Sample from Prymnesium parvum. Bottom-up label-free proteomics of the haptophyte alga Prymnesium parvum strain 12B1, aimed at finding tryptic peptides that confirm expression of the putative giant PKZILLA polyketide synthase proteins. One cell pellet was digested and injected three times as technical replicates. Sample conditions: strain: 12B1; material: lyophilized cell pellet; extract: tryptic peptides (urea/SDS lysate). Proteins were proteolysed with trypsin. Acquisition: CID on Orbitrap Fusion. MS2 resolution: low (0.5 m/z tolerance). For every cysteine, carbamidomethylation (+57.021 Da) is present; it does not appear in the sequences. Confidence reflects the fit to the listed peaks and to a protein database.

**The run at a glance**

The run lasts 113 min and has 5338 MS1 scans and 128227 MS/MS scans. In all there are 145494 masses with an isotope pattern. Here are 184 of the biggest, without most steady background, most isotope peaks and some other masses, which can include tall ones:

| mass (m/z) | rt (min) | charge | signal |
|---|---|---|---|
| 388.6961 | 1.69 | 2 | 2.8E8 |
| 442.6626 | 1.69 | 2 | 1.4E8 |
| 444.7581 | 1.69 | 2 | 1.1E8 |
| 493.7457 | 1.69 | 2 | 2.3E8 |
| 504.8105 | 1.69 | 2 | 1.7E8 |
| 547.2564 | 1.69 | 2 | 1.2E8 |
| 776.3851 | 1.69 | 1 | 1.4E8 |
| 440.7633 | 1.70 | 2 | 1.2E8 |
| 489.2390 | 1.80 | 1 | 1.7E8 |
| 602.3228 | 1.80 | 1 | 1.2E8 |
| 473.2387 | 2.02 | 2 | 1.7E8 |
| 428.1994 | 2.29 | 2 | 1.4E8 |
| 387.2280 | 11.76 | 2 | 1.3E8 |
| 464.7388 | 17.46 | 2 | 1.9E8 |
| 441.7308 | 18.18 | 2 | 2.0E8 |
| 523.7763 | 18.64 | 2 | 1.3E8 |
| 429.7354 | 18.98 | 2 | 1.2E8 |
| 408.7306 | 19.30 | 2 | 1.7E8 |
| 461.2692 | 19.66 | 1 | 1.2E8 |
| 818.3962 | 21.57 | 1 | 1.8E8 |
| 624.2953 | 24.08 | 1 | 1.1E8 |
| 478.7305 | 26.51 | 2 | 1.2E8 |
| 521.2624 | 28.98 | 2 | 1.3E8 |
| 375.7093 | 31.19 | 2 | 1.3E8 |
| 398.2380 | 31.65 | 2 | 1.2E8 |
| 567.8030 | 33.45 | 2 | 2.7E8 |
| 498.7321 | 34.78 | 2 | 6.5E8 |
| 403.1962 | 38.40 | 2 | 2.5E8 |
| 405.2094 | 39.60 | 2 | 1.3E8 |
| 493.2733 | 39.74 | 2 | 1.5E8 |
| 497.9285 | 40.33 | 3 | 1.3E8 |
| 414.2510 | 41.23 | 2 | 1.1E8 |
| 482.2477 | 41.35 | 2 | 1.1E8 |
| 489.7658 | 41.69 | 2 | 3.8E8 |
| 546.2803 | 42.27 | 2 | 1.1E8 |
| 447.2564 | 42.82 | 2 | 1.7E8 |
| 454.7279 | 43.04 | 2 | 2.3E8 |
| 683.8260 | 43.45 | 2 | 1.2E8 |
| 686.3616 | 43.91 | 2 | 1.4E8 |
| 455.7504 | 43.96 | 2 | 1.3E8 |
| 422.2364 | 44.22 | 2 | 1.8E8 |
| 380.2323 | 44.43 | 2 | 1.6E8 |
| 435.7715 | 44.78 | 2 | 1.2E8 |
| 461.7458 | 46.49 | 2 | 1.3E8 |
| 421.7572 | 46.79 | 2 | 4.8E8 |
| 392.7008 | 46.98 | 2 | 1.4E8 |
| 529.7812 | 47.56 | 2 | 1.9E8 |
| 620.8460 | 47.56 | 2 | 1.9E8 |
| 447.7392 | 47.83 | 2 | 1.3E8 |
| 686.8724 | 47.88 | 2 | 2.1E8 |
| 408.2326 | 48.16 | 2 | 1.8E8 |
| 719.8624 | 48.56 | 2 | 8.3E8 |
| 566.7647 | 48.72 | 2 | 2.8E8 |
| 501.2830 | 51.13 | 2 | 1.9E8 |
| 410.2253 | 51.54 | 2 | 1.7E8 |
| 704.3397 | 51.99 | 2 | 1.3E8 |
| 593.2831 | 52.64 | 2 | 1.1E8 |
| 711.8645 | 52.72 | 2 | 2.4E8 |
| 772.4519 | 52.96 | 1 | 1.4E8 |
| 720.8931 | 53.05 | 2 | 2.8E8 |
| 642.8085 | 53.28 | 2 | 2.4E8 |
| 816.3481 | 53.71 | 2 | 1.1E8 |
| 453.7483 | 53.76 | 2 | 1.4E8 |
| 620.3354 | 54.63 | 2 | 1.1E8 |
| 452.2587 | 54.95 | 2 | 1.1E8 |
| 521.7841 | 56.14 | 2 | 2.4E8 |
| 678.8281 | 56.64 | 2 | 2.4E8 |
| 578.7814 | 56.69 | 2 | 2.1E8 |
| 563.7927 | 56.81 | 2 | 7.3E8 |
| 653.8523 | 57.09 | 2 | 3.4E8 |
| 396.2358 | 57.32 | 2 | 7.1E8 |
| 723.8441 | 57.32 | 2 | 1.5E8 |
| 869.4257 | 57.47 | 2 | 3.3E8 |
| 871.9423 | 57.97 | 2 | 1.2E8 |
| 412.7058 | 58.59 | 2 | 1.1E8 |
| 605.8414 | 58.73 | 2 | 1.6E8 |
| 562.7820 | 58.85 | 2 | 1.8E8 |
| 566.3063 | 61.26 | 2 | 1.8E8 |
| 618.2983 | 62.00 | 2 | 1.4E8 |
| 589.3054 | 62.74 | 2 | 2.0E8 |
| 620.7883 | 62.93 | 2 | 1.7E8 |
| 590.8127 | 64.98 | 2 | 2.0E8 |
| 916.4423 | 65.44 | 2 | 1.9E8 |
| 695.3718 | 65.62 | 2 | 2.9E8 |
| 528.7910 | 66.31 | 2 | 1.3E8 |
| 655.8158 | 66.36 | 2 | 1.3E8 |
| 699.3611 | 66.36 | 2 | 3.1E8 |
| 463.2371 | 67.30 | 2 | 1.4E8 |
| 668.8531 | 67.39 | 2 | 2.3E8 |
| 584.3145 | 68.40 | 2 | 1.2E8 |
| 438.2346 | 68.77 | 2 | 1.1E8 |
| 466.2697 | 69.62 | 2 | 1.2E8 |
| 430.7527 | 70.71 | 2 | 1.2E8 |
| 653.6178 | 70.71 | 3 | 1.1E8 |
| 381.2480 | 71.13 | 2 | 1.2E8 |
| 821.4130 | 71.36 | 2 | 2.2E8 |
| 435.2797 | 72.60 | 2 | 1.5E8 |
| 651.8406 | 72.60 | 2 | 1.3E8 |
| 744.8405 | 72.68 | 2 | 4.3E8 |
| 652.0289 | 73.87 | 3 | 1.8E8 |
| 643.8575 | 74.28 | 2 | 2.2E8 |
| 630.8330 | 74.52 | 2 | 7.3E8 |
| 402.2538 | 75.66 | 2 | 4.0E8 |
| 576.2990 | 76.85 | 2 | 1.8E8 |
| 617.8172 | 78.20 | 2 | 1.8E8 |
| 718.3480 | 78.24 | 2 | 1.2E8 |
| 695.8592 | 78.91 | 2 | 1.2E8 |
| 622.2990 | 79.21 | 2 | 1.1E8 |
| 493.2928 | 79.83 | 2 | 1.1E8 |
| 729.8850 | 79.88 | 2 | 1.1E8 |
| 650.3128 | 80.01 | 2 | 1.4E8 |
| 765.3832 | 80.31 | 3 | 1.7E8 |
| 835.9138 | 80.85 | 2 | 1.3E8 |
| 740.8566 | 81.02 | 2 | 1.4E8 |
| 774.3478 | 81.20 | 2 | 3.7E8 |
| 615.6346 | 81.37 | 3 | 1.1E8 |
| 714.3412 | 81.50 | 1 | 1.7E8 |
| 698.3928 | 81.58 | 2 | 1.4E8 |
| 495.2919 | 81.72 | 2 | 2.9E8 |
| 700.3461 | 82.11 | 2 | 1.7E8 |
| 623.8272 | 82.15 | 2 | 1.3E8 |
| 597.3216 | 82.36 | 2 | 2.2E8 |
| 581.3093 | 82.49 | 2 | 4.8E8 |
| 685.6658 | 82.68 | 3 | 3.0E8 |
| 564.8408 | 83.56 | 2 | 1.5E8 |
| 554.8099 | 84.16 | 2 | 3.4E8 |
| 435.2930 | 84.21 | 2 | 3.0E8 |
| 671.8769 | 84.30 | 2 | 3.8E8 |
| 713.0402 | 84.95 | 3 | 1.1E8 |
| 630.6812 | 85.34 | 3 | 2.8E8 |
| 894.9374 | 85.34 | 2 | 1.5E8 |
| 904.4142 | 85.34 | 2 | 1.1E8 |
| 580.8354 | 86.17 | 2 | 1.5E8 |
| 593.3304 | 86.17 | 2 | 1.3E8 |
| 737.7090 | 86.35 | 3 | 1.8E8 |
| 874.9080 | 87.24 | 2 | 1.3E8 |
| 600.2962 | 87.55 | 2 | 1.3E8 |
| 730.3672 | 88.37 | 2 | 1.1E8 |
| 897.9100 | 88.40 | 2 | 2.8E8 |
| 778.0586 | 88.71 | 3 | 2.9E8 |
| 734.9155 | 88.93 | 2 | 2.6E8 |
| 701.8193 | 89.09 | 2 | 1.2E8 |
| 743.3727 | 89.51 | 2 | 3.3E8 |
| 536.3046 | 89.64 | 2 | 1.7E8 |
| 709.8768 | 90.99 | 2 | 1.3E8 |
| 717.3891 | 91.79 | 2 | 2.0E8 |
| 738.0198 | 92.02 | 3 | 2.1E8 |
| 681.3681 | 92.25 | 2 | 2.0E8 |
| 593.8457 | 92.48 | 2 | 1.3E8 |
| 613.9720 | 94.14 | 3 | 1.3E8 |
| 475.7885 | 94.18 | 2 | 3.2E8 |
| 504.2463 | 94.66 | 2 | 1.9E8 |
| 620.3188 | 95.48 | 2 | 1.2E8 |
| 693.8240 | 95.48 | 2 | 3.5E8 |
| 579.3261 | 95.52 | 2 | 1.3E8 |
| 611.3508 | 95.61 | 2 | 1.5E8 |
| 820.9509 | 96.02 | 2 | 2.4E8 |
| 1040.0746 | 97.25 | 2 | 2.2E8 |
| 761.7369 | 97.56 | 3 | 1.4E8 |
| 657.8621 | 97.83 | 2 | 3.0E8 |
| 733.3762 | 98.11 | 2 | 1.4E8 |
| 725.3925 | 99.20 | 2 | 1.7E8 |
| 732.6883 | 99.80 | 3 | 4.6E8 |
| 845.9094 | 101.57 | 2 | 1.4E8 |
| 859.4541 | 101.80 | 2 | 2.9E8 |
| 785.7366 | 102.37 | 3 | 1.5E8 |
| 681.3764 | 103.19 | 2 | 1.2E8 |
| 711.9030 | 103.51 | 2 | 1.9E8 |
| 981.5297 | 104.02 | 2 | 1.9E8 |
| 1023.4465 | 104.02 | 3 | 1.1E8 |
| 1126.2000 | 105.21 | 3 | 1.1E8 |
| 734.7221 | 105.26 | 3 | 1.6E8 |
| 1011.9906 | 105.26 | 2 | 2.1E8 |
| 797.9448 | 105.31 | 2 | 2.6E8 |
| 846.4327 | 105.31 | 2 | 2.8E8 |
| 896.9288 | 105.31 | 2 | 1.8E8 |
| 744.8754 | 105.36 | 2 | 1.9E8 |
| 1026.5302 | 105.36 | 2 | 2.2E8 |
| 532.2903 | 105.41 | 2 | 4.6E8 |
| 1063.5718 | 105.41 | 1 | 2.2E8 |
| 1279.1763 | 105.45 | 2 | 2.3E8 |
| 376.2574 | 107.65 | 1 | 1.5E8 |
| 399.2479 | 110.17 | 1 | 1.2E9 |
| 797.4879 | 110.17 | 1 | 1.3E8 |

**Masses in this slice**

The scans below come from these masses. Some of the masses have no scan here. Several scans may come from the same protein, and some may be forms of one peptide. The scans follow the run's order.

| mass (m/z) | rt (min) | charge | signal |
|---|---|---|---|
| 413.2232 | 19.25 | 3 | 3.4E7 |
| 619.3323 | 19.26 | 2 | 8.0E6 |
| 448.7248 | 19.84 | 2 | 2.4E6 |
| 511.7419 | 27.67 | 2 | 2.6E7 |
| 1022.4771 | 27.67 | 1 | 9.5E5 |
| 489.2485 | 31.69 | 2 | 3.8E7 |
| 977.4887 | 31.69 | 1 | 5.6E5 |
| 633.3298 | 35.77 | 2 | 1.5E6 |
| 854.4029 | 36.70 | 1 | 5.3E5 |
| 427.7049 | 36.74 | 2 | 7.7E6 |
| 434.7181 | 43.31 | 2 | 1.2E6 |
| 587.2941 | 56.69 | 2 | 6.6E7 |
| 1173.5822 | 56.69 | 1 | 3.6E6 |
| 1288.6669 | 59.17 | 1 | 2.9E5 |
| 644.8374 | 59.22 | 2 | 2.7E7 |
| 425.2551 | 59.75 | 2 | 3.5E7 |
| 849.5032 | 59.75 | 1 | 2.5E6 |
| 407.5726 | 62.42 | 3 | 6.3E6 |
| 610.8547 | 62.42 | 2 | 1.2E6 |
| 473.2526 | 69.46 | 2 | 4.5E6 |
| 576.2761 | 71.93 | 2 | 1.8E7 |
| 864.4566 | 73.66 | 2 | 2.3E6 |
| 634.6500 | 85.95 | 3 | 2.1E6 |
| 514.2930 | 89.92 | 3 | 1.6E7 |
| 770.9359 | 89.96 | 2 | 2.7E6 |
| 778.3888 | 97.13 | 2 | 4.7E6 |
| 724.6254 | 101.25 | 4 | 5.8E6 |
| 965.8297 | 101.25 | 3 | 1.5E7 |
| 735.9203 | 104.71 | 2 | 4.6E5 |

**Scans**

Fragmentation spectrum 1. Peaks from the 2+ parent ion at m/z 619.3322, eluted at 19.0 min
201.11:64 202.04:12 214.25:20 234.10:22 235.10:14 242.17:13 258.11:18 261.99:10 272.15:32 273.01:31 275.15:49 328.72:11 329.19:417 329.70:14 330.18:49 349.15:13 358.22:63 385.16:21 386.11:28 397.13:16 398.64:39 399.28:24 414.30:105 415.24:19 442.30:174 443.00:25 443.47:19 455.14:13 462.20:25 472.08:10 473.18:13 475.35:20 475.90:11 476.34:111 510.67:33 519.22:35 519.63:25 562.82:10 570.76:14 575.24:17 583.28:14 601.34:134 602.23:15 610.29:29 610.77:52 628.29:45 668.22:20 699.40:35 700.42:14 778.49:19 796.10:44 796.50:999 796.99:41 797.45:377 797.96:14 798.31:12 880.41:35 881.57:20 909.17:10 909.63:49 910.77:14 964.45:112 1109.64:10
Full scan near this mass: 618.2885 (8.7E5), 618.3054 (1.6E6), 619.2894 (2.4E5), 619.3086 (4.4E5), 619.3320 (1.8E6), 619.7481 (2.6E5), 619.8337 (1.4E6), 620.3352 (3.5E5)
Peaks accounted for: 358.22 = y4; 628.29 = y7 +GGR; 699.40 = y8 +A; 796.50 = y9 +P; 398.64 = y9++; 909.63 = y10 +I; 519.22 = y11++ +Q; 201.11 = b2 +AE; 329.19 = b3 +Q; 442.30 = b4 +I; 610.29 = b6 +PA; 880.41 = b9 +GGR; 414.30 = a4; 700.42 = y8 M+1; 881.57 = b9 M+1; 910.77 = y10 M+1
Interpretation: AEQIPAGGRPGGK
Probability correct: 99%

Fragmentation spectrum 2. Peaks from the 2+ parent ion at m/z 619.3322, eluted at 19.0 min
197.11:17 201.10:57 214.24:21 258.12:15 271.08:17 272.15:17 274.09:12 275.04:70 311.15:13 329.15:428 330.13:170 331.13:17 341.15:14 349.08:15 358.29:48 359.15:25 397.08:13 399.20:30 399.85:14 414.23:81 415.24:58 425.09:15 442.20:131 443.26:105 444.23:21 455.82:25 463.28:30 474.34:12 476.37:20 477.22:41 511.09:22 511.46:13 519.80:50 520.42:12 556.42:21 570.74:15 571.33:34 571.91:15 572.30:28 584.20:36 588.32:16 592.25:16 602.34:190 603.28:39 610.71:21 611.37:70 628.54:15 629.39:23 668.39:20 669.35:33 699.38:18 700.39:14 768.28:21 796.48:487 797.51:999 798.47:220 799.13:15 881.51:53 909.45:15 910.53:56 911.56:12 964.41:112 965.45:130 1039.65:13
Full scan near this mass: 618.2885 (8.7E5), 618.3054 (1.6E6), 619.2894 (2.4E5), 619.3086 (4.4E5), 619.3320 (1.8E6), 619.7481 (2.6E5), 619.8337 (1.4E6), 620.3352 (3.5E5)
Same precursor as scan 1 and at about the same time. Recurring here: that scan's b2, b3, b4, y4 and y9.
Peaks accounted for: 358.29 = y4; 571.33 = y6 +GR; 796.48 = y9 +PAG; 201.10 = b2 +AE; 329.15 = b3 +Q; 442.20 = b4 +I; 611.37 = y7-NH3; 414.23 = a4
Interpretation: AEQIPAGGRPGGK
Probability correct: 99%

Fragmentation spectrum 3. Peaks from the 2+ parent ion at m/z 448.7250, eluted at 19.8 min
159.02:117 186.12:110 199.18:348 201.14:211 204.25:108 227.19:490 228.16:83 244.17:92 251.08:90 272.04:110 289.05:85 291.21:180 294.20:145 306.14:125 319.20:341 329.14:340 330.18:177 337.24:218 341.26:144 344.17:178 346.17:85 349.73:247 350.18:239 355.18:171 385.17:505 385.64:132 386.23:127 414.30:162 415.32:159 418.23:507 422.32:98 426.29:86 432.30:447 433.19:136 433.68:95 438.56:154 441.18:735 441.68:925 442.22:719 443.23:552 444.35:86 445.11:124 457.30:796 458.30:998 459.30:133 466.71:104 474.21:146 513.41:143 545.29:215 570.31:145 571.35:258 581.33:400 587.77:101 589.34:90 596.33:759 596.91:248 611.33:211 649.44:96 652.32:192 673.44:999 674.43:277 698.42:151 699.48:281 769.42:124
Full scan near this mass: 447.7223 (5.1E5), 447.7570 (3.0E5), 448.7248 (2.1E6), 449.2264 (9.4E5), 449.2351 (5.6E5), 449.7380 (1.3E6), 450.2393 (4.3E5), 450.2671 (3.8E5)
Peaks accounted for: no ion series assigned
Interpretation: no confident match

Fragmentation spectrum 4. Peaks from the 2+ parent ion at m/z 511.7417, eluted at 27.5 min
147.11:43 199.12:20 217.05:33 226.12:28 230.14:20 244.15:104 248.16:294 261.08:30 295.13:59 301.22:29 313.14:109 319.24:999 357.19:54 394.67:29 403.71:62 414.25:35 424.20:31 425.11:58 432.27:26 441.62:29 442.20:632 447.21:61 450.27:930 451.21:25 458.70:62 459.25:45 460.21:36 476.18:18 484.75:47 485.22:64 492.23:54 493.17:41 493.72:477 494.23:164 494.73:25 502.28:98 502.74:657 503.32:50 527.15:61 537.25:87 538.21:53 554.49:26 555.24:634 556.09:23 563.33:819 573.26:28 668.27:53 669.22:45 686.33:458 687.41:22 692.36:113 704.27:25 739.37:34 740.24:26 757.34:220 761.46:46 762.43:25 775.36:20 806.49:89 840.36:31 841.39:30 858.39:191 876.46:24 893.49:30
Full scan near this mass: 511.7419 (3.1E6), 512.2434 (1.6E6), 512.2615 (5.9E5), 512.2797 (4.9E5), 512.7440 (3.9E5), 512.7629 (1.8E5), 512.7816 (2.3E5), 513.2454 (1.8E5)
Peaks accounted for: 147.11 = y1 +K; 248.16 = y2 +T; 319.24 = y3 +A; 450.27 = y4 +M; 563.33 = y5 +L; 692.36 = y6 +E; 806.49 = y7 +N; 403.71 = y7++; 893.49 = y8 +S; 447.21 = y8++; 217.05 = b2 +ES; 460.21 = b4 +NE; 573.26 = b5 +L; 704.27 = b6 +M; 775.36 = b7 +A; 230.14 = y2-H2O; 301.22 = y3-H2O; 199.12 = b2-H2O; 313.14 = b3-H2O; 442.20 = b4-H2O; 555.24 = b5-H2O; 686.33 = b6-H2O; 757.34 = b7-H2O; 858.39 = b8-H2O; 502.74 = precursor-H2O++; 451.21 = y4 M+1; 556.09 = b5-H2O M+1
Interpretation: ESNELMATK
Probability correct: 99%

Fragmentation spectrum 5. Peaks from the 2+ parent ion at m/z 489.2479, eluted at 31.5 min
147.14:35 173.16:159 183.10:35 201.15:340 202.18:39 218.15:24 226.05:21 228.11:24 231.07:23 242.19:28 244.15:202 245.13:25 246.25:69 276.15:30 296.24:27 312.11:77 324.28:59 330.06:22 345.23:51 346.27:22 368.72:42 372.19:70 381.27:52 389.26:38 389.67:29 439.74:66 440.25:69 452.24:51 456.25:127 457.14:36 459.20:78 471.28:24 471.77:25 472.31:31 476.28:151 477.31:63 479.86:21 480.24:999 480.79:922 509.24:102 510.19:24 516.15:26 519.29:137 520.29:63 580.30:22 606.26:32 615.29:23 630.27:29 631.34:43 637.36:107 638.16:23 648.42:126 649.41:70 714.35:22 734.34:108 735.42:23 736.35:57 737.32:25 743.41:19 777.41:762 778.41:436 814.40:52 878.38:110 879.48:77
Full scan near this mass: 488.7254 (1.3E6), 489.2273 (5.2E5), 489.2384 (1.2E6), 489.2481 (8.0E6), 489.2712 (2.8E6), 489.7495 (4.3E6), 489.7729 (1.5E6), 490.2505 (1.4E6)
Peaks accounted for: 147.14 = y1 +K; 244.15 = y2 +P; 372.19 = y3 +Q; 519.29 = y4 +F; 648.42 = y5 +E; 777.41 = y6 +E; 878.38 = y7 +T; 439.74 = y7++; 201.15 = b2 +VT; 459.20 = b4 +EE; 606.26 = b5 +F; 734.34 = b6 +Q; 630.27 = y5-H2O; 631.34 = y5-NH3; 183.10 = b2-H2O; 312.11 = b3-H2O; 814.40 = b7-NH3; 173.16 = a2; 480.24 = precursor-H2O++; 520.29 = y4 M+1; 649.41 = y5 M+1; 735.42 = b6 M+1; 778.41 = y6 M+1; 879.48 = y7 M+1
Interpretation: VTEEFQPK
Probability correct: 99%

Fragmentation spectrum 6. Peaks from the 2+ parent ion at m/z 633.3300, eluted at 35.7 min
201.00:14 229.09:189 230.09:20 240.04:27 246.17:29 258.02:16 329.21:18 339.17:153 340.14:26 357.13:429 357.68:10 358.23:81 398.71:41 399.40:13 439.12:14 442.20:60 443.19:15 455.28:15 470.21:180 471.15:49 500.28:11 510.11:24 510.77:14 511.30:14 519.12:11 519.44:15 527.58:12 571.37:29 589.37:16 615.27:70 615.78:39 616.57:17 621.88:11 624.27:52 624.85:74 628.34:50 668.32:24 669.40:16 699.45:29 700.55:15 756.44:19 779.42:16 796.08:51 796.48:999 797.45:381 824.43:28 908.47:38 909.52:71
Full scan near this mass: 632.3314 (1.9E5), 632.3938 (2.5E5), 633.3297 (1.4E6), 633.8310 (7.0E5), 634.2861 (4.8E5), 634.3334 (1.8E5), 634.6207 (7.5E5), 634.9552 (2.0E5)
Against scan 1, this peptide measures about 28.00 Da heavier. Recurring here: scan 1's y4, y7, y8, y9, y9++ and y10. Shifted by that mass: that scan's b2 to 229.09, b3 to 357.13, b4 to 470.21, b9 to 908.47.
Peaks accounted for: 358.23 = y4; 571.37 = y6 +GR; 628.34 = y7 +G; 699.45 = y8 +A; 796.48 = y9 +P; 398.71 = y9++; 909.52 = y10 +I; 229.09 = b2 +(+27.99)-AE; 357.13 = b3 +Q; 470.21 = b4 +I; 908.47 = b9; 339.17 = b3-H2O; 442.20 = a4; 624.27 = precursor-H2O++; 471.15 = b4 M+1; 700.55 = y8 M+1; 797.45 = y9 M+1
Interpretation: (+27.99)-AEQIPAGGRPGGK
Probability correct: 85%
Other candidates: none of these (prob. 15%)

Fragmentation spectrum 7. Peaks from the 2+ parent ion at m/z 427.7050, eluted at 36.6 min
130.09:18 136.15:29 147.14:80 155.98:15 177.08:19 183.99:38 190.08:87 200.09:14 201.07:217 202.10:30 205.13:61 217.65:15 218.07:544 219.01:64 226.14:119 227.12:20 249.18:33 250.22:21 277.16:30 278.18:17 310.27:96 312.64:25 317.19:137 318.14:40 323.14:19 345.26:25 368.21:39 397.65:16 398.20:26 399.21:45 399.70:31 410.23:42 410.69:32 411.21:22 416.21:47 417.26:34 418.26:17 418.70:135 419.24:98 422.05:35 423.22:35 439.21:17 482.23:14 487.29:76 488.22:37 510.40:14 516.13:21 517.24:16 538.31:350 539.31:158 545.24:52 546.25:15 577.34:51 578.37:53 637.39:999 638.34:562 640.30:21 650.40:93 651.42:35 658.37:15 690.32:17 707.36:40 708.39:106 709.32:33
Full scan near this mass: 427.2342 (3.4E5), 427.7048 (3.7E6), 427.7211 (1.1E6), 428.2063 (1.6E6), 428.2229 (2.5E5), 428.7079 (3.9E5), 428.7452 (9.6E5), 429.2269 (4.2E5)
Peaks accounted for: 147.14 = y1 +K; 310.27 = y2 +Y; 538.31 = y4 +DL; 637.39 = y5 +V; 399.21 = y6++ +C; 218.07 = b2 +GC; 317.19 = b3 +V; 545.24 = b5 +DL; 708.39 = b6 +Y; 201.07 = b2-NH3; 190.08 = a2; 418.70 = precursor-H2O++; 136.15 = imm Y; 539.31 = y4 M+1; 546.25 = b5 M+1; 709.32 = b6 M+1
Interpretation: GCVDLYK
Probability correct: 99%

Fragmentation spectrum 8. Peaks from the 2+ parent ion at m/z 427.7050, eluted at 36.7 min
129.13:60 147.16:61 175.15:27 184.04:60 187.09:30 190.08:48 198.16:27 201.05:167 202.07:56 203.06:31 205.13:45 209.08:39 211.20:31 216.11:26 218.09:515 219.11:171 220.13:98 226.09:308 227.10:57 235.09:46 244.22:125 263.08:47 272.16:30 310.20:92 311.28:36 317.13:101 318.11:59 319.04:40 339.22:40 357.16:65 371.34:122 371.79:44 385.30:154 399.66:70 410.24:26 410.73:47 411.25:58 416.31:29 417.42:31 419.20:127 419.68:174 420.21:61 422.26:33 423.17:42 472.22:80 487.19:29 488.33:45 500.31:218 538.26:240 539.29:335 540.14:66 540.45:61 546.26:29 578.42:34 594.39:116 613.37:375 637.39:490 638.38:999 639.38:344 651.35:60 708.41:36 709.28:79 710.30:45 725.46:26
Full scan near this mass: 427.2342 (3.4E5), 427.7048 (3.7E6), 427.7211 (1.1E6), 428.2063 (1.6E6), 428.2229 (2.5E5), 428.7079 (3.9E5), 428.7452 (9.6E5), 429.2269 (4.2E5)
Same precursor as scan 7 and at about the same time. Shared peaks include that scan's b2, b3, b6, y1, y2, y4 and y5.
Peaks accounted for: 147.16 = y1 +K; 310.20 = y2 +Y; 538.26 = y4 +DL; 637.39 = y5 +V; 218.09 = b2 +GC; 317.13 = b3 +V; 708.41 = b6 +DLY; 129.13 = y1-H2O; 201.05 = b2-NH3; 190.08 = a2; 419.68 = precursor-NH3++
Interpretation: GCVDLYK
Probability correct: 99%

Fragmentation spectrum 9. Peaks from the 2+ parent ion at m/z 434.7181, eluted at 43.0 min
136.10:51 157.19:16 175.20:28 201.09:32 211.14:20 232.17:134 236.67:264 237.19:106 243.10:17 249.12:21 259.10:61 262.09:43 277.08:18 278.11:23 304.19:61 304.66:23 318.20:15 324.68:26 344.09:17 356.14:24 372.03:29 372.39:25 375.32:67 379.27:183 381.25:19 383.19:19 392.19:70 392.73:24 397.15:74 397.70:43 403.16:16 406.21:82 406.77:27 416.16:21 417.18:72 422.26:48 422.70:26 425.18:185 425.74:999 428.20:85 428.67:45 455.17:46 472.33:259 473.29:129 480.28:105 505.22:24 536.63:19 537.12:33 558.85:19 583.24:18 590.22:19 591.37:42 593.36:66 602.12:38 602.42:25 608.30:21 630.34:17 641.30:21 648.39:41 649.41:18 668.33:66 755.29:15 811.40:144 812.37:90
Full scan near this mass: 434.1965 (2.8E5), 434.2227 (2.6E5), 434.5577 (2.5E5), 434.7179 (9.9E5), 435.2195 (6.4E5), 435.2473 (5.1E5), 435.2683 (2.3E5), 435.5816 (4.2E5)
Peaks accounted for: 175.20 = y1 +R; 232.17 = y2 +G; 392.19 = y3 +C; 505.22 = y4 +L; 668.33 = y5 +Y; 201.09 = b2 +IS; 425.74 = precursor-H2O++; 136.10 = imm Y
Interpretation: ISYLCGR
Probability correct: 90%
Other candidates: QM(+15.99)LTFGR (prob. 5%)

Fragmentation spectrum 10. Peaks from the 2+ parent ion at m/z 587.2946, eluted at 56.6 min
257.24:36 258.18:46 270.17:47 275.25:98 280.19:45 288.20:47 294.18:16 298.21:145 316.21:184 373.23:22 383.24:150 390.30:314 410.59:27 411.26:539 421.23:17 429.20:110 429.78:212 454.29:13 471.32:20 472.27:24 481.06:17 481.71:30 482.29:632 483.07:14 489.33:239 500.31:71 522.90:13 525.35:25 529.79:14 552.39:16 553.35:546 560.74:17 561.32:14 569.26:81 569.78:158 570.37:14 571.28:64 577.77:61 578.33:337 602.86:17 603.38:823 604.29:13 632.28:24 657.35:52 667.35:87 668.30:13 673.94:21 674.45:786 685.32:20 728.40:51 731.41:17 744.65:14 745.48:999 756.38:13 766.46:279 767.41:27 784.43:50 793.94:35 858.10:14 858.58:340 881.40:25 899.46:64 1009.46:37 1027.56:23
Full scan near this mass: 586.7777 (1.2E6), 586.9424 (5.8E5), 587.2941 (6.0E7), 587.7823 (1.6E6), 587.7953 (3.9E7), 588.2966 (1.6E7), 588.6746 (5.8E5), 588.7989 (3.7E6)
Peaks accounted for: 275.25 = y2 +QK; 390.30 = y3 +D; 489.33 = y4 +V; 603.38 = y5 +N; 674.45 = y6 +A; 745.48 = y7 +A; 858.58 = y8 +I; 429.78 = y8++; 316.21 = b2 +EW; 429.20 = b3 +I; 500.31 = b4 +A; 571.28 = b5 +A; 784.43 = b7 +NV; 899.46 = b8 +D; 257.24 = y2-H2O; 258.18 = y2-NH3; 728.40 = y7-NH3; 298.21 = b2-H2O; 411.26 = b3-H2O; 482.29 = b4-H2O; 553.35 = b5-H2O; 667.35 = b6-H2O; 766.46 = b7-H2O; 881.40 = b8-H2O; 1009.46 = b9-H2O; 288.20 = a2; 578.33 = precursor-H2O++; 604.29 = y5 M+1
Interpretation: EWIAANVDQK
Probability correct: 99%

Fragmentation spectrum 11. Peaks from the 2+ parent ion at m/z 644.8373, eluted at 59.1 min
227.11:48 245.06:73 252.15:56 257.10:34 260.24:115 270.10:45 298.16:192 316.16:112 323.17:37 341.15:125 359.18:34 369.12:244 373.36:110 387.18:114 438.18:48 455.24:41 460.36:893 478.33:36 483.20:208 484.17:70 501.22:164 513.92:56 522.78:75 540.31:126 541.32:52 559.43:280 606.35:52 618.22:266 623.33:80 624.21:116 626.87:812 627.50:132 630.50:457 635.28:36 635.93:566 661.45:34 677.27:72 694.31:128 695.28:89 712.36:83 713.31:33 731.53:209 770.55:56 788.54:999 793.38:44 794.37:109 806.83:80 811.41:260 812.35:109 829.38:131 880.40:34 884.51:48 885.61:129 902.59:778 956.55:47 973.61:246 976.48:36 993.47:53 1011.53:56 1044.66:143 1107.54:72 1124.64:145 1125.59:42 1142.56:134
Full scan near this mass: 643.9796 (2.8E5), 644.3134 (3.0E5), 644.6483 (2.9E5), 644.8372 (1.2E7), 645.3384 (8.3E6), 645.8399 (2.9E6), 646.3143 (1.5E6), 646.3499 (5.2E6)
Peaks accounted for: 260.24 = y2 +IK; 373.36 = y3 +L; 460.36 = y4 +S; 559.43 = y5 +V; 630.50 = y6 +A; 731.53 = y7 +T; 788.54 = y8 +G; 902.59 = y9 +N; 973.61 = y10 +A; 1044.66 = y11 +A; 522.78 = y11++; 245.06 = b2 +ED; 316.16 = b3 +A; 387.18 = b4 +A; 501.22 = b5 +N; 829.38 = b9; 1142.56 = b12 +SLI; 770.55 = y8-H2O; 884.51 = y9-H2O; 885.61 = y9-NH3; 956.55 = y10-NH3; 227.11 = b2-H2O; 298.16 = b3-H2O; 369.12 = b4-H2O; 483.20 = b5-H2O; 540.31 = b6-H2O; 712.36 = b8-H2O; 811.41 = b9-H2O; 1011.53 = b11-H2O; 1124.64 = b12-H2O; 359.18 = a4; 635.93 = precursor-H2O++
Interpretation: EDAANGTAVSLIK
Probability correct: 99%

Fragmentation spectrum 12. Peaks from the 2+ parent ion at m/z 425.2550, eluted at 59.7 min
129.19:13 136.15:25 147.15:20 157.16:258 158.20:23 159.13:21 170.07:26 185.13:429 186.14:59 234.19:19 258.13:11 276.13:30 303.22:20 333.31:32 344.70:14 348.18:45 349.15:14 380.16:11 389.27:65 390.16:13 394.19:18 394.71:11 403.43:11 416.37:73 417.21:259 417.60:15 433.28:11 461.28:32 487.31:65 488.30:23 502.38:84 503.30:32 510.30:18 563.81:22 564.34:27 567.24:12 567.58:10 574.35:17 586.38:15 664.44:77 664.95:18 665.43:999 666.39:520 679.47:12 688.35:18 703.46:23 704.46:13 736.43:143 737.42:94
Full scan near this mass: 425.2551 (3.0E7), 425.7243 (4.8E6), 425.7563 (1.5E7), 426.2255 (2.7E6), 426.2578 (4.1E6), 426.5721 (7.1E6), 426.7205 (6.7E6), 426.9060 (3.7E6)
Peaks accounted for: 276.13 = y2 +EK; 389.27 = y3 +L; 502.38 = y4 +I; 665.43 = y5 +Y; 333.31 = y5++; 736.43 = y6 +A; 185.13 = b2 +LA; 348.18 = b3 +Y; 461.28 = b4 +I; 703.46 = b6 +LE; 157.16 = a2; 416.37 = precursor-H2O++; 417.21 = precursor-NH3++; 136.15 = imm Y; 390.16 = y3 M+1; 503.30 = y4 M+1; 666.39 = y5 M+1; 704.46 = b6 M+1
Interpretation: LAYILEK
Probability correct: 99%

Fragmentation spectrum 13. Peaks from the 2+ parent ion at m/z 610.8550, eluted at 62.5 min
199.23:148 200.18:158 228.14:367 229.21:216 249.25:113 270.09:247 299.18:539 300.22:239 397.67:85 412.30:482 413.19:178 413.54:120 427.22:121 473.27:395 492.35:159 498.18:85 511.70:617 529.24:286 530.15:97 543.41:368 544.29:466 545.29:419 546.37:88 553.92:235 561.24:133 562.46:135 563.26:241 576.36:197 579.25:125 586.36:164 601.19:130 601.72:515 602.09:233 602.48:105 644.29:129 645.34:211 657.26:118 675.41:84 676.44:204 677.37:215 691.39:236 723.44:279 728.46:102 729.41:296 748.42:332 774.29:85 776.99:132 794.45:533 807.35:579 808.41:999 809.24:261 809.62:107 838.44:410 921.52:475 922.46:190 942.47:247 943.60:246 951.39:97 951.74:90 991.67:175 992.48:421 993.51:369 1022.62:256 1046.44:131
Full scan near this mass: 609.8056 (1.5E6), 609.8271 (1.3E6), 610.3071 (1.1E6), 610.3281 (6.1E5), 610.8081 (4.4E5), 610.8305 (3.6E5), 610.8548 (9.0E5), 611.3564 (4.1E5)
Peaks accounted for: 473.27 = y4; 586.36 = y5 +I; 723.44 = y6 +H; 838.44 = y7 +D; 951.39 = y8 +L; 1022.62 = y9 +A; 511.70 = y9++; 199.23 = b2 +VV; 270.09 = b3 +A; 498.18 = b5 +LD; 748.42 = b7 +HI; 601.72 = precursor-H2O++
Interpretation: VVALDHIGQIR
Probability correct: 99%

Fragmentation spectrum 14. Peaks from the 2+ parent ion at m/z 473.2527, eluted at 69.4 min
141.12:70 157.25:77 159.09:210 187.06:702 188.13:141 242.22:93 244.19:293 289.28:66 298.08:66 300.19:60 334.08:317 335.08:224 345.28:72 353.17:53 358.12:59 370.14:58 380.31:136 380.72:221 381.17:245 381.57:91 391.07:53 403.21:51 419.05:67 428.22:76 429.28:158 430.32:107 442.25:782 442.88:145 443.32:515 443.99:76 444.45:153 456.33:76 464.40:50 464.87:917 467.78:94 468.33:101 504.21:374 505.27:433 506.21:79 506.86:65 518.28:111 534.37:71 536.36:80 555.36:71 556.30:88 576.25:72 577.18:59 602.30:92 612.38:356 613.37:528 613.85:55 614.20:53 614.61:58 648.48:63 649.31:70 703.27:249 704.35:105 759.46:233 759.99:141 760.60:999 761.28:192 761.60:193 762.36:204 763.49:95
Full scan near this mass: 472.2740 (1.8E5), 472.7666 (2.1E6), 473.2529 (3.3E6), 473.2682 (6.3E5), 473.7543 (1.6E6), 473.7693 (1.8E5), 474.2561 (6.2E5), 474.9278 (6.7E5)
Peaks accounted for: 244.19 = y2 +PK; 345.28 = y3 +T; 442.25 = y4 +P; 555.36 = y5 +L; 612.38 = y6 +G; 759.46 = y7 +F; 380.31 = y7++; 187.06 = b2 +GE; 334.08 = b3 +F; 391.07 = b4 +G; 504.21 = b5 +L; 159.09 = a2; 464.40 = precursor-H2O++
Interpretation: GEFGLPTPK
Probability correct: 99%

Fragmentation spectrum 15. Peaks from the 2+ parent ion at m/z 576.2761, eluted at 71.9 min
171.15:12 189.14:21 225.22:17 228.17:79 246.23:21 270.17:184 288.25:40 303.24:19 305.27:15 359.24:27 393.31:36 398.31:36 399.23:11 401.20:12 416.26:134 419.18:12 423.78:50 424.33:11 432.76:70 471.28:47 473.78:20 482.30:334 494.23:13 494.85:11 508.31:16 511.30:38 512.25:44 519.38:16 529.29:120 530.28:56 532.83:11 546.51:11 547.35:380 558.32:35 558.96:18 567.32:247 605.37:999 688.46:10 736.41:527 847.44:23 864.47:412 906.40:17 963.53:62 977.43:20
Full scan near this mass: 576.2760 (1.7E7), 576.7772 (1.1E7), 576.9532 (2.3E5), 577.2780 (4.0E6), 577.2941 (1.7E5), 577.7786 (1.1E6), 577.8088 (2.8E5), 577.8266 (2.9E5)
Peaks accounted for: 246.23 = y2 +AR; 393.31 = y3 +F; 508.31 = y4 +D; 605.37 = y5 +P; 736.41 = y6 +M; 864.47 = y7 +Q; 432.76 = y7++; 963.53 = y8 +V; 482.30 = y8++; 189.14 = b2 +ST; 288.25 = b3 +V; 416.26 = b4 +Q; 547.35 = b5 +M; 228.17 = y2-H2O; 847.44 = y7-NH3; 423.78 = y7-H2O++; 270.17 = b3-H2O; 398.31 = b4-H2O; 529.29 = b5-H2O; 567.32 = precursor-H2O++
Interpretation: STVQMPDFAR
Probability correct: 99%

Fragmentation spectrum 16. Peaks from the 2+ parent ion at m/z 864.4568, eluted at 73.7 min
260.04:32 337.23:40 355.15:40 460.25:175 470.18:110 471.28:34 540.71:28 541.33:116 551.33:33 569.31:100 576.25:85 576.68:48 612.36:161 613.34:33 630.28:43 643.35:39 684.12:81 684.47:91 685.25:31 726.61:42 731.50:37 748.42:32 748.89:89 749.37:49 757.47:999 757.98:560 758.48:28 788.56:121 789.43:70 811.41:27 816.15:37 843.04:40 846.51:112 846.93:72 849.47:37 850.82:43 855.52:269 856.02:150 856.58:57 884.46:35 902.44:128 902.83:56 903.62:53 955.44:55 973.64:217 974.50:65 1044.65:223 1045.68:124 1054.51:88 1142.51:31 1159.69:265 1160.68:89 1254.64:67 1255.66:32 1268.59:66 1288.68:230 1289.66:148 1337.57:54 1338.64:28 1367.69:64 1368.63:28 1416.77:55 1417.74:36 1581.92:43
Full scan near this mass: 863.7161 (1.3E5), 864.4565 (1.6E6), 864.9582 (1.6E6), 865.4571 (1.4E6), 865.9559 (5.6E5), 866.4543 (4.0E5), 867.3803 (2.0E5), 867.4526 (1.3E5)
Against scan 11, this peptide measures about 439.24 Da heavier. Shared peaks include that scan's y4, y7, y8, y9, y10 and y11. Moved by the same mass: scan 11's b2 to 684.47 (b6 here), b9 to 1268.59 (b13 here), b12 to 1581.92 (b16 here).
Peaks accounted for: 460.25 = y4; 731.50 = y7 +TAV; 788.56 = y8 +G; 902.44 = y9 +N; 973.64 = y10 +A; 1044.65 = y11 +A; 1159.69 = y12 +D; 1288.68 = y13 +E; 1416.77 = y14 +K; 757.47 = y15++ +P; 569.31 = b5; 684.47 = b6 +D; 1268.59 = b13; 1581.92 = b16 +SLI; 612.36 = y6-H2O; 884.46 = y9-H2O; 748.42 = y15-H2O++; 551.33 = b5-H2O; 1337.57 = b14-H2O; 541.33 = a5; 855.52 = precursor-H2O++; 789.43 = y8 M+1; 974.50 = y10 M+1; 1045.68 = y11 M+1; 1160.68 = y12 M+1; 1289.66 = y13 M+1; 1417.74 = y14 M+1
Interpretation: (+27.99)-SVPKEDAANGTAVSLIK
Probability correct: 85%
Other candidates: none of these (prob. 15%)

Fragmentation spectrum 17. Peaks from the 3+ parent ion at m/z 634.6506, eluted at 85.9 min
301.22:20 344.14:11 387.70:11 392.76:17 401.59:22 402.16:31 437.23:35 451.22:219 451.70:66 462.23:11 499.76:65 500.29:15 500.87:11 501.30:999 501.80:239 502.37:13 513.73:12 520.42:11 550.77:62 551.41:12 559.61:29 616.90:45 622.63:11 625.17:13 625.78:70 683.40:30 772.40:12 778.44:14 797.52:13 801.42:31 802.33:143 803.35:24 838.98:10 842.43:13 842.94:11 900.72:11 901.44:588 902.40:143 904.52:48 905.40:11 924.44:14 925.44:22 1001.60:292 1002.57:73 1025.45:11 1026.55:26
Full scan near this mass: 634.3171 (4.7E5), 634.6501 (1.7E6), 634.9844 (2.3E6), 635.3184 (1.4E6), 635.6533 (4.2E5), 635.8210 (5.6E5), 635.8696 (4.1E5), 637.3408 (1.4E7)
Peaks accounted for: 904.52 = y8; 1001.60 = y9 +P; 501.30 = y9++; 550.77 = y10++ +V; 802.33 = b7; 901.44 = b8 +V; 451.22 = b8++; 499.76 = b9++ +P; 801.42 = b14++; 803.35 = b7 M+1; 902.40 = b8 M+1; 905.40 = y8 M+1; 1002.57 = y9 M+1
Interpretation: SMKDPGWVPPELYTPGK
Probability correct: 99%

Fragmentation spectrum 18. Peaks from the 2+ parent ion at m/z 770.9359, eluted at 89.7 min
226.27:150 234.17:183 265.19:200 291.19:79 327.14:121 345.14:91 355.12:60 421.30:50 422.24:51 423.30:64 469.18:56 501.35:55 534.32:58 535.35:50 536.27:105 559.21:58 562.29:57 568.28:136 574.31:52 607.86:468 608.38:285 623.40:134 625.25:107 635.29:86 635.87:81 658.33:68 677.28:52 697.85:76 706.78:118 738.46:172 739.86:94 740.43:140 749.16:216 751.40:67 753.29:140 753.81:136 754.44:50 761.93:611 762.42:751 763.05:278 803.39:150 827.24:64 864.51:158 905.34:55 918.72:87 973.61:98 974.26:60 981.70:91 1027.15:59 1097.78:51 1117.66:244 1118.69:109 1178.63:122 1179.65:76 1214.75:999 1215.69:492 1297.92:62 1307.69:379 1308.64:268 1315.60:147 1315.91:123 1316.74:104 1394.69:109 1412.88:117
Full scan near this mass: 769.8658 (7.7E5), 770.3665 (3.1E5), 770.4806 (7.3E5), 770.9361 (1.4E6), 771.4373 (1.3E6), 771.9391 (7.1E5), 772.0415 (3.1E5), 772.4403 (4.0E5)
Peaks accounted for: 234.17 = y2 +SK; 623.40 = y5 +FLE; 751.40 = y6 +Q; 864.51 = y7 +L; 1117.66 = y10 +PGV; 559.21 = y10++; 1214.75 = y11 +P; 607.86 = y11++; 1315.60 = y12 +T; 658.33 = y12++; 1412.88 = y13 +P; 706.78 = y13++; 226.27 = b2 +KP; 327.14 = b3 +T; 677.28 = b7; 918.72 = b9 +LQ; 1178.63 = b11 +FL; 1307.69 = b12 +E; 1394.69 = b13 +S; 345.14 = y3-H2O; 1297.92 = y12-H2O; 762.42 = precursor-H2O++; 1118.69 = y10 M+1; 1179.65 = b11 M+1; 1215.69 = y11 M+1; 1308.64 = b12 M+1
Interpretation: KPTPPGVLQFLESK
Probability correct: 99%

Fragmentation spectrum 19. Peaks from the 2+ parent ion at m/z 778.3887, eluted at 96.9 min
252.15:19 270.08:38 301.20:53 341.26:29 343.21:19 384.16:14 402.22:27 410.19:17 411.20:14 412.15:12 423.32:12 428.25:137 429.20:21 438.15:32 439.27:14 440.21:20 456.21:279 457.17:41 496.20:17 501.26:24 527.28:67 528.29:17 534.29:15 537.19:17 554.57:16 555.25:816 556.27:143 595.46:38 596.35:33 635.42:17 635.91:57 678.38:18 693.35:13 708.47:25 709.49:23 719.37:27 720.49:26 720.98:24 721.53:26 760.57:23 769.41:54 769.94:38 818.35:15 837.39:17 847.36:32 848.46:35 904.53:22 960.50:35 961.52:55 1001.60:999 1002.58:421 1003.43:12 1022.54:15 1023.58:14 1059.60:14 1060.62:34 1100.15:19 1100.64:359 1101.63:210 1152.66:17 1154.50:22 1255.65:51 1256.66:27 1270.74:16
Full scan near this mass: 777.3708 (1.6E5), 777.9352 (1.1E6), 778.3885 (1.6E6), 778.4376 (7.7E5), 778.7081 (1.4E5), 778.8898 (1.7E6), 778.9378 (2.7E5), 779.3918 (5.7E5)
Relative to scan 17, this peptide measures about 346.17 Da lighter. The peaks in common include that scan's y8, y9 and y9++. Moved by the same mass: scan 17's b7 to 456.21 (b4 here), b8 to 555.25 (b5 here).
Peaks accounted for: 301.20 = y3 +PGK; 402.22 = y4 +T; 678.38 = y6 +LY; 904.53 = y8 +PE; 1001.60 = y9 +P; 501.26 = y9++; 1100.64 = y10 +V; 720.98 = y13++ +PGW; 270.08 = b3 +DPG; 456.21 = b4 +W; 555.25 = b5 +V; 1154.50 = b10; 1255.65 = b11 +T; 438.15 = b4-H2O; 428.25 = a4; 527.28 = a5; 769.41 = precursor-H2O++; 457.17 = b4 M+1; 556.27 = b5 M+1; 1002.58 = y9 M+1; 1101.63 = y10 M+1; 1256.66 = b11 M+1
Interpretation: DPGWVPPELYTPGK
Probability correct: 99%

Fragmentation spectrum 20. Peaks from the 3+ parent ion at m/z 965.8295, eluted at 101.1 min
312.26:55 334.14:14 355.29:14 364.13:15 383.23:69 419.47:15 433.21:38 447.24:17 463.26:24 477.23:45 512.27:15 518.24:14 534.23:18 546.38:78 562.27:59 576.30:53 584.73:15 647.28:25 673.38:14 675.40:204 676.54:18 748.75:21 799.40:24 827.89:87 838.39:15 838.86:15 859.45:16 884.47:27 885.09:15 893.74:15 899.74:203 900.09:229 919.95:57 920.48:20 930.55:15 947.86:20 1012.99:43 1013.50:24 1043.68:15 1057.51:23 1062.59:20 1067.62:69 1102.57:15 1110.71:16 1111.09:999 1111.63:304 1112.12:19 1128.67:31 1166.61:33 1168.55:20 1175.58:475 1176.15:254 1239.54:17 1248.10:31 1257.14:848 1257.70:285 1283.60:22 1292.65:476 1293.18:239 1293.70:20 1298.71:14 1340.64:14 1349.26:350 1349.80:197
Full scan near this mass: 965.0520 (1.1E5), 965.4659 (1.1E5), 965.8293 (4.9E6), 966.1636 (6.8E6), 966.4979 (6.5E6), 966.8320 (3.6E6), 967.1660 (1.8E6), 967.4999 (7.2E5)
Peaks accounted for: 1067.62 = y9; 748.75 = y14++; 799.40 = y15++ +T; 827.89 = y16++ +G; 884.47 = y17++ +I; 919.95 = y18++ +A; 1012.99 = y19++ +W; 1111.09 = y21++ +PV; 1175.58 = y22++ +E; 1257.14 = y23++ +Y; 1292.65 = y24++ +A; 1349.26 = y25++ +I; 900.09 = y25+++; 312.26 = b3 +VVI; 383.23 = b4 +A; 546.38 = b5 +Y; 675.40 = b6 +E; 1057.51 = b9 +PVW; 1128.67 = b10 +A; 1166.61 = y22-H2O++; 1248.10 = y23-H2O++; 676.54 = b6 M+1
Interpretation: VVIAYEPVWAIGTGVTATPEQAQETHK
Probability correct: 99%

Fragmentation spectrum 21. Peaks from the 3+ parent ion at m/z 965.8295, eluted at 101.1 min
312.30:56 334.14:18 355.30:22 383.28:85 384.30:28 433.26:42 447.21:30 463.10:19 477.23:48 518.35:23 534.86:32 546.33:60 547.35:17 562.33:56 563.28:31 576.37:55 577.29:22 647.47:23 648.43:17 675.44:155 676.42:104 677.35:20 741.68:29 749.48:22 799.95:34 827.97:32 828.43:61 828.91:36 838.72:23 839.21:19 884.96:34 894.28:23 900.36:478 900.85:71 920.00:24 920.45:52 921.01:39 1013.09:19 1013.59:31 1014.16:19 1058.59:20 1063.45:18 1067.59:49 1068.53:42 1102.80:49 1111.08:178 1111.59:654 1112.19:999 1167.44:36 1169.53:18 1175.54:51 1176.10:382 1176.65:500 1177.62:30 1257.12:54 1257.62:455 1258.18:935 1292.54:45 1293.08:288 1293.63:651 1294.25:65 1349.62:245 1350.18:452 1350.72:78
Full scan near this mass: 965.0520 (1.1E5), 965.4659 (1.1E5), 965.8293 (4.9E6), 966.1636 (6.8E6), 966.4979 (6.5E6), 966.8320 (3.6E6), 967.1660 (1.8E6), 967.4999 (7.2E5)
The same precursor as scan 20 and at about the same time. Shared peaks include scan 20's y9, y16++, y18++, y21++, y22++, y23++, y24++ and y25++.
Peaks accounted for: 1067.59 = y9; 827.97 = y16++; 920.00 = y18++ +AI; 1111.08 = y21++ +PVW; 1175.54 = y22++ +E; 1257.62 = y23++ +Y; 1293.08 = y24++ +A; 1349.62 = y25++ +I; 312.30 = b3 +VVI; 383.28 = b4 +A; 546.33 = b5 +Y; 675.44 = b6 +E; 384.30 = b4 M+1; 547.35 = b5 M+1; 1068.53 = y9 M+1
Interpretation: VVIAYEPVWAIGTGVTATPEQAQETHK
Probability correct: 90%

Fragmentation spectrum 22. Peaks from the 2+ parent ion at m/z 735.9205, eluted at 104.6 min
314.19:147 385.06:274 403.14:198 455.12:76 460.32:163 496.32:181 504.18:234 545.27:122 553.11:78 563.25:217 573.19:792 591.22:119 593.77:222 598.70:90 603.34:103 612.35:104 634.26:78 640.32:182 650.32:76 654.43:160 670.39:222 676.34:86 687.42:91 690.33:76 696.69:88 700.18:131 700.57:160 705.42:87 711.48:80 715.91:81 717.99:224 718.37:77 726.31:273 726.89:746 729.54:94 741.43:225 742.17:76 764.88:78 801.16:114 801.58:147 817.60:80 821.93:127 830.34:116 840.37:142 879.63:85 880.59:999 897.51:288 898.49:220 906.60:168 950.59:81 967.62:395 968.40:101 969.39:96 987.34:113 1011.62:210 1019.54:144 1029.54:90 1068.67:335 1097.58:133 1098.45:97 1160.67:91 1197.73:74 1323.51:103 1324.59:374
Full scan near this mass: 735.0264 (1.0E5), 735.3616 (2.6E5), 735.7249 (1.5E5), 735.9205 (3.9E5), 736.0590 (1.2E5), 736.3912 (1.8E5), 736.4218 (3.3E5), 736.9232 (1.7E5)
Peaks accounted for: 460.32 = y4; 670.39 = y6 +PL; 880.59 = y8 +PL; 967.62 = y9 +S; 1068.67 = y10 +T; 403.14 = b4; 504.18 = b5 +T; 591.22 = b6 +S; 1011.62 = b10; 1324.59 = b13 +TLV; 950.59 = y9-NH3; 314.19 = b3-H2O; 573.19 = b6-H2O; 563.25 = a6; 1197.73 = a12; 726.89 = precursor-H2O++
Interpretation: (+42.01)-TSTATSPLPLTLVK
Probability correct: 99%

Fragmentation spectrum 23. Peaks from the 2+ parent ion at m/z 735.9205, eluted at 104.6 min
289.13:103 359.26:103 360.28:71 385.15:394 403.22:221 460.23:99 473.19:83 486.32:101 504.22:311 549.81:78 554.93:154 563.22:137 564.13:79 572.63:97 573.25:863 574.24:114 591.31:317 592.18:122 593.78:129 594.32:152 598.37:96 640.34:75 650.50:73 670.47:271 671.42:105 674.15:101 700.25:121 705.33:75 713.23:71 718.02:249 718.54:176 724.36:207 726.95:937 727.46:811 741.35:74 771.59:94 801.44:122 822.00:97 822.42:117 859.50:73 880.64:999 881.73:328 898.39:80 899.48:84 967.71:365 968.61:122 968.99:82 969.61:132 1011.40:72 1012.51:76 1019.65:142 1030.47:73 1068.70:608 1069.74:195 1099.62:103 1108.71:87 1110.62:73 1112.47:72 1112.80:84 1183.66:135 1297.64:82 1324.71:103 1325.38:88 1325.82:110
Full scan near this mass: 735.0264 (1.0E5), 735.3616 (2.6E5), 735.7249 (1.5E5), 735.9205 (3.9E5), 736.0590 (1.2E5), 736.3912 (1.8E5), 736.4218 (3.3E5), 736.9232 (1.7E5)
Same precursor as scan 22 and at about the same time. Recurring here: that scan's b5, b6, b13, y4, y6, y8, y9 and y10.
Peaks accounted for: 359.26 = y3 +LVK; 460.23 = y4 +T; 670.47 = y6 +PL; 880.64 = y8 +PL; 967.71 = y9 +S; 1068.70 = y10 +T; 403.22 = b4; 504.22 = b5 +T; 591.31 = b6 +S; 801.44 = b8 +PL; 898.39 = b9 +P; 1324.71 = b13; 385.15 = b4-H2O; 486.32 = b5-H2O; 573.25 = b6-H2O; 563.22 = a6; 726.95 = precursor-H2O++; 574.24 = b6-H2O M+1; 592.18 = b6 M+1; 671.42 = y6 M+1; 881.73 = y8 M+1; 968.61 = y9 M+1; 1069.74 = y10 M+1
Interpretation: (+42.01)-TSTATSPLPLTLVK
Probability correct: 99%

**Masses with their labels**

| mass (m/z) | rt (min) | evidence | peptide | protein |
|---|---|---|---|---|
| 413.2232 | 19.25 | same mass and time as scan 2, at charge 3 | AEQIPAGGRPGGK | Uncharacterized protein (A0AB34JNG4) |
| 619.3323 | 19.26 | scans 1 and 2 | AEQIPAGGRPGGK | Uncharacterized protein (A0AB34JNG4) |
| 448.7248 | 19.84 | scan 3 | unassigned | - |
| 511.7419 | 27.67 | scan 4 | ESNELMATK | Triosephosphate isomerase (A0AB34JWJ5) |
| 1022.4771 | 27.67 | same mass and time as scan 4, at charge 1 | ESNELMATK | Triosephosphate isomerase (A0AB34JWJ5) |
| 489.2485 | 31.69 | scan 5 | VTEEFQPK | Uncharacterized protein (A0AB34JNG4) |
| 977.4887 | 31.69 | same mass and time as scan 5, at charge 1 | VTEEFQPK | Uncharacterized protein (A0AB34JNG4) |
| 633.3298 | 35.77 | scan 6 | (+27.99)-AEQIPAGGRPGGK | Uncharacterized protein (A0AB34JNG4) |
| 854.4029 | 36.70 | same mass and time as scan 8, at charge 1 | GCVDLYK | Uncharacterized protein (A0AB34JNG4) |
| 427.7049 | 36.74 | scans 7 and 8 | GCVDLYK | Uncharacterized protein (A0AB34JNG4) |
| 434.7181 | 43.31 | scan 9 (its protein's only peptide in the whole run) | ISYLCGR | asparaginase (A0AB34JVD8) (rests on one peptide) |
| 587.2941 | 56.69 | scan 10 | EWIAANVDQK | Triosephosphate isomerase (A0AB34JWJ5) |
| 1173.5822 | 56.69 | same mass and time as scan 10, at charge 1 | EWIAANVDQK | Triosephosphate isomerase (A0AB34JWJ5) |
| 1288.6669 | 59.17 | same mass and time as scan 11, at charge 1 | EDAANGTAVSLIK | Uncharacterized protein (A0AB34JNG4) |
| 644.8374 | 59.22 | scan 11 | EDAANGTAVSLIK | Uncharacterized protein (A0AB34JNG4) |
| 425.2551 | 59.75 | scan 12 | LAYILEK | Triosephosphate isomerase (A0AB34JWJ5) |
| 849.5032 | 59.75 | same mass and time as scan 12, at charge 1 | LAYILEK | Triosephosphate isomerase (A0AB34JWJ5) |
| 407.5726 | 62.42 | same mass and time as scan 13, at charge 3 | VVALDHIGQIR | Uncharacterized protein (A0AB34IRV4) |
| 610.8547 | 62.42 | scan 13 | VVALDHIGQIR | Uncharacterized protein (A0AB34IRV4) |
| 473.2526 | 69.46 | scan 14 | GEFGLPTPK | Triosephosphate isomerase (A0AB34JWJ5) |
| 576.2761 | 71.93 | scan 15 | STVQMPDFAR | Uncharacterized protein (A0AB34JNG4) |
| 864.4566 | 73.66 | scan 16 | (+27.99)-SVPKEDAANGTAVSLIK | Uncharacterized protein (A0AB34JNG4) |
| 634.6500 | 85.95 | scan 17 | SMKDPGWVPPELYTPGK | Uncharacterized protein (A0AB34JNG4) |
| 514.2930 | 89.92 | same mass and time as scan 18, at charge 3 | KPTPPGVLQFLESK | Uncharacterized protein (A0AB34JNG4) |
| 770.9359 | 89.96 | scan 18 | KPTPPGVLQFLESK | Uncharacterized protein (A0AB34JNG4) |
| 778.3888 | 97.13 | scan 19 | DPGWVPPELYTPGK | Uncharacterized protein (A0AB34JNG4) |
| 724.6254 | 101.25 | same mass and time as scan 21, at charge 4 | VVIAYEPVWAIGTGVTATPEQAQETHK | Triosephosphate isomerase (A0AB34JWJ5) |
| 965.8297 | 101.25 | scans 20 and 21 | VVIAYEPVWAIGTGVTATPEQAQETHK | Triosephosphate isomerase (A0AB34JWJ5) |
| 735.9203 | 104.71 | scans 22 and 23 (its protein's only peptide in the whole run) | (+42.01)-TSTATSPLPLTLVK | Polycystin cation channel PKD1/PKD2 domain-containing protein (A0AB34IC18) (rests on one peptide) |

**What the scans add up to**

- Scans 1, 2, 5, 6, 7, 8, 11, 15, 16, 17, 18 and 19: 9 peptides of Uncharacterized protein (AB1Y20_017495, A0AB34JNG4). These scans cover residues 6-45, 49-69, 95-102 and 140-156 of its 160 residues.
- Scans 4, 10, 12, 14, 20 and 21: 5 peptides of Triosephosphate isomerase (AB1Y20_020169, A0AB34JWJ5). These scans cover residues 101-125, 171-197 and 201-210 of its 262 residues.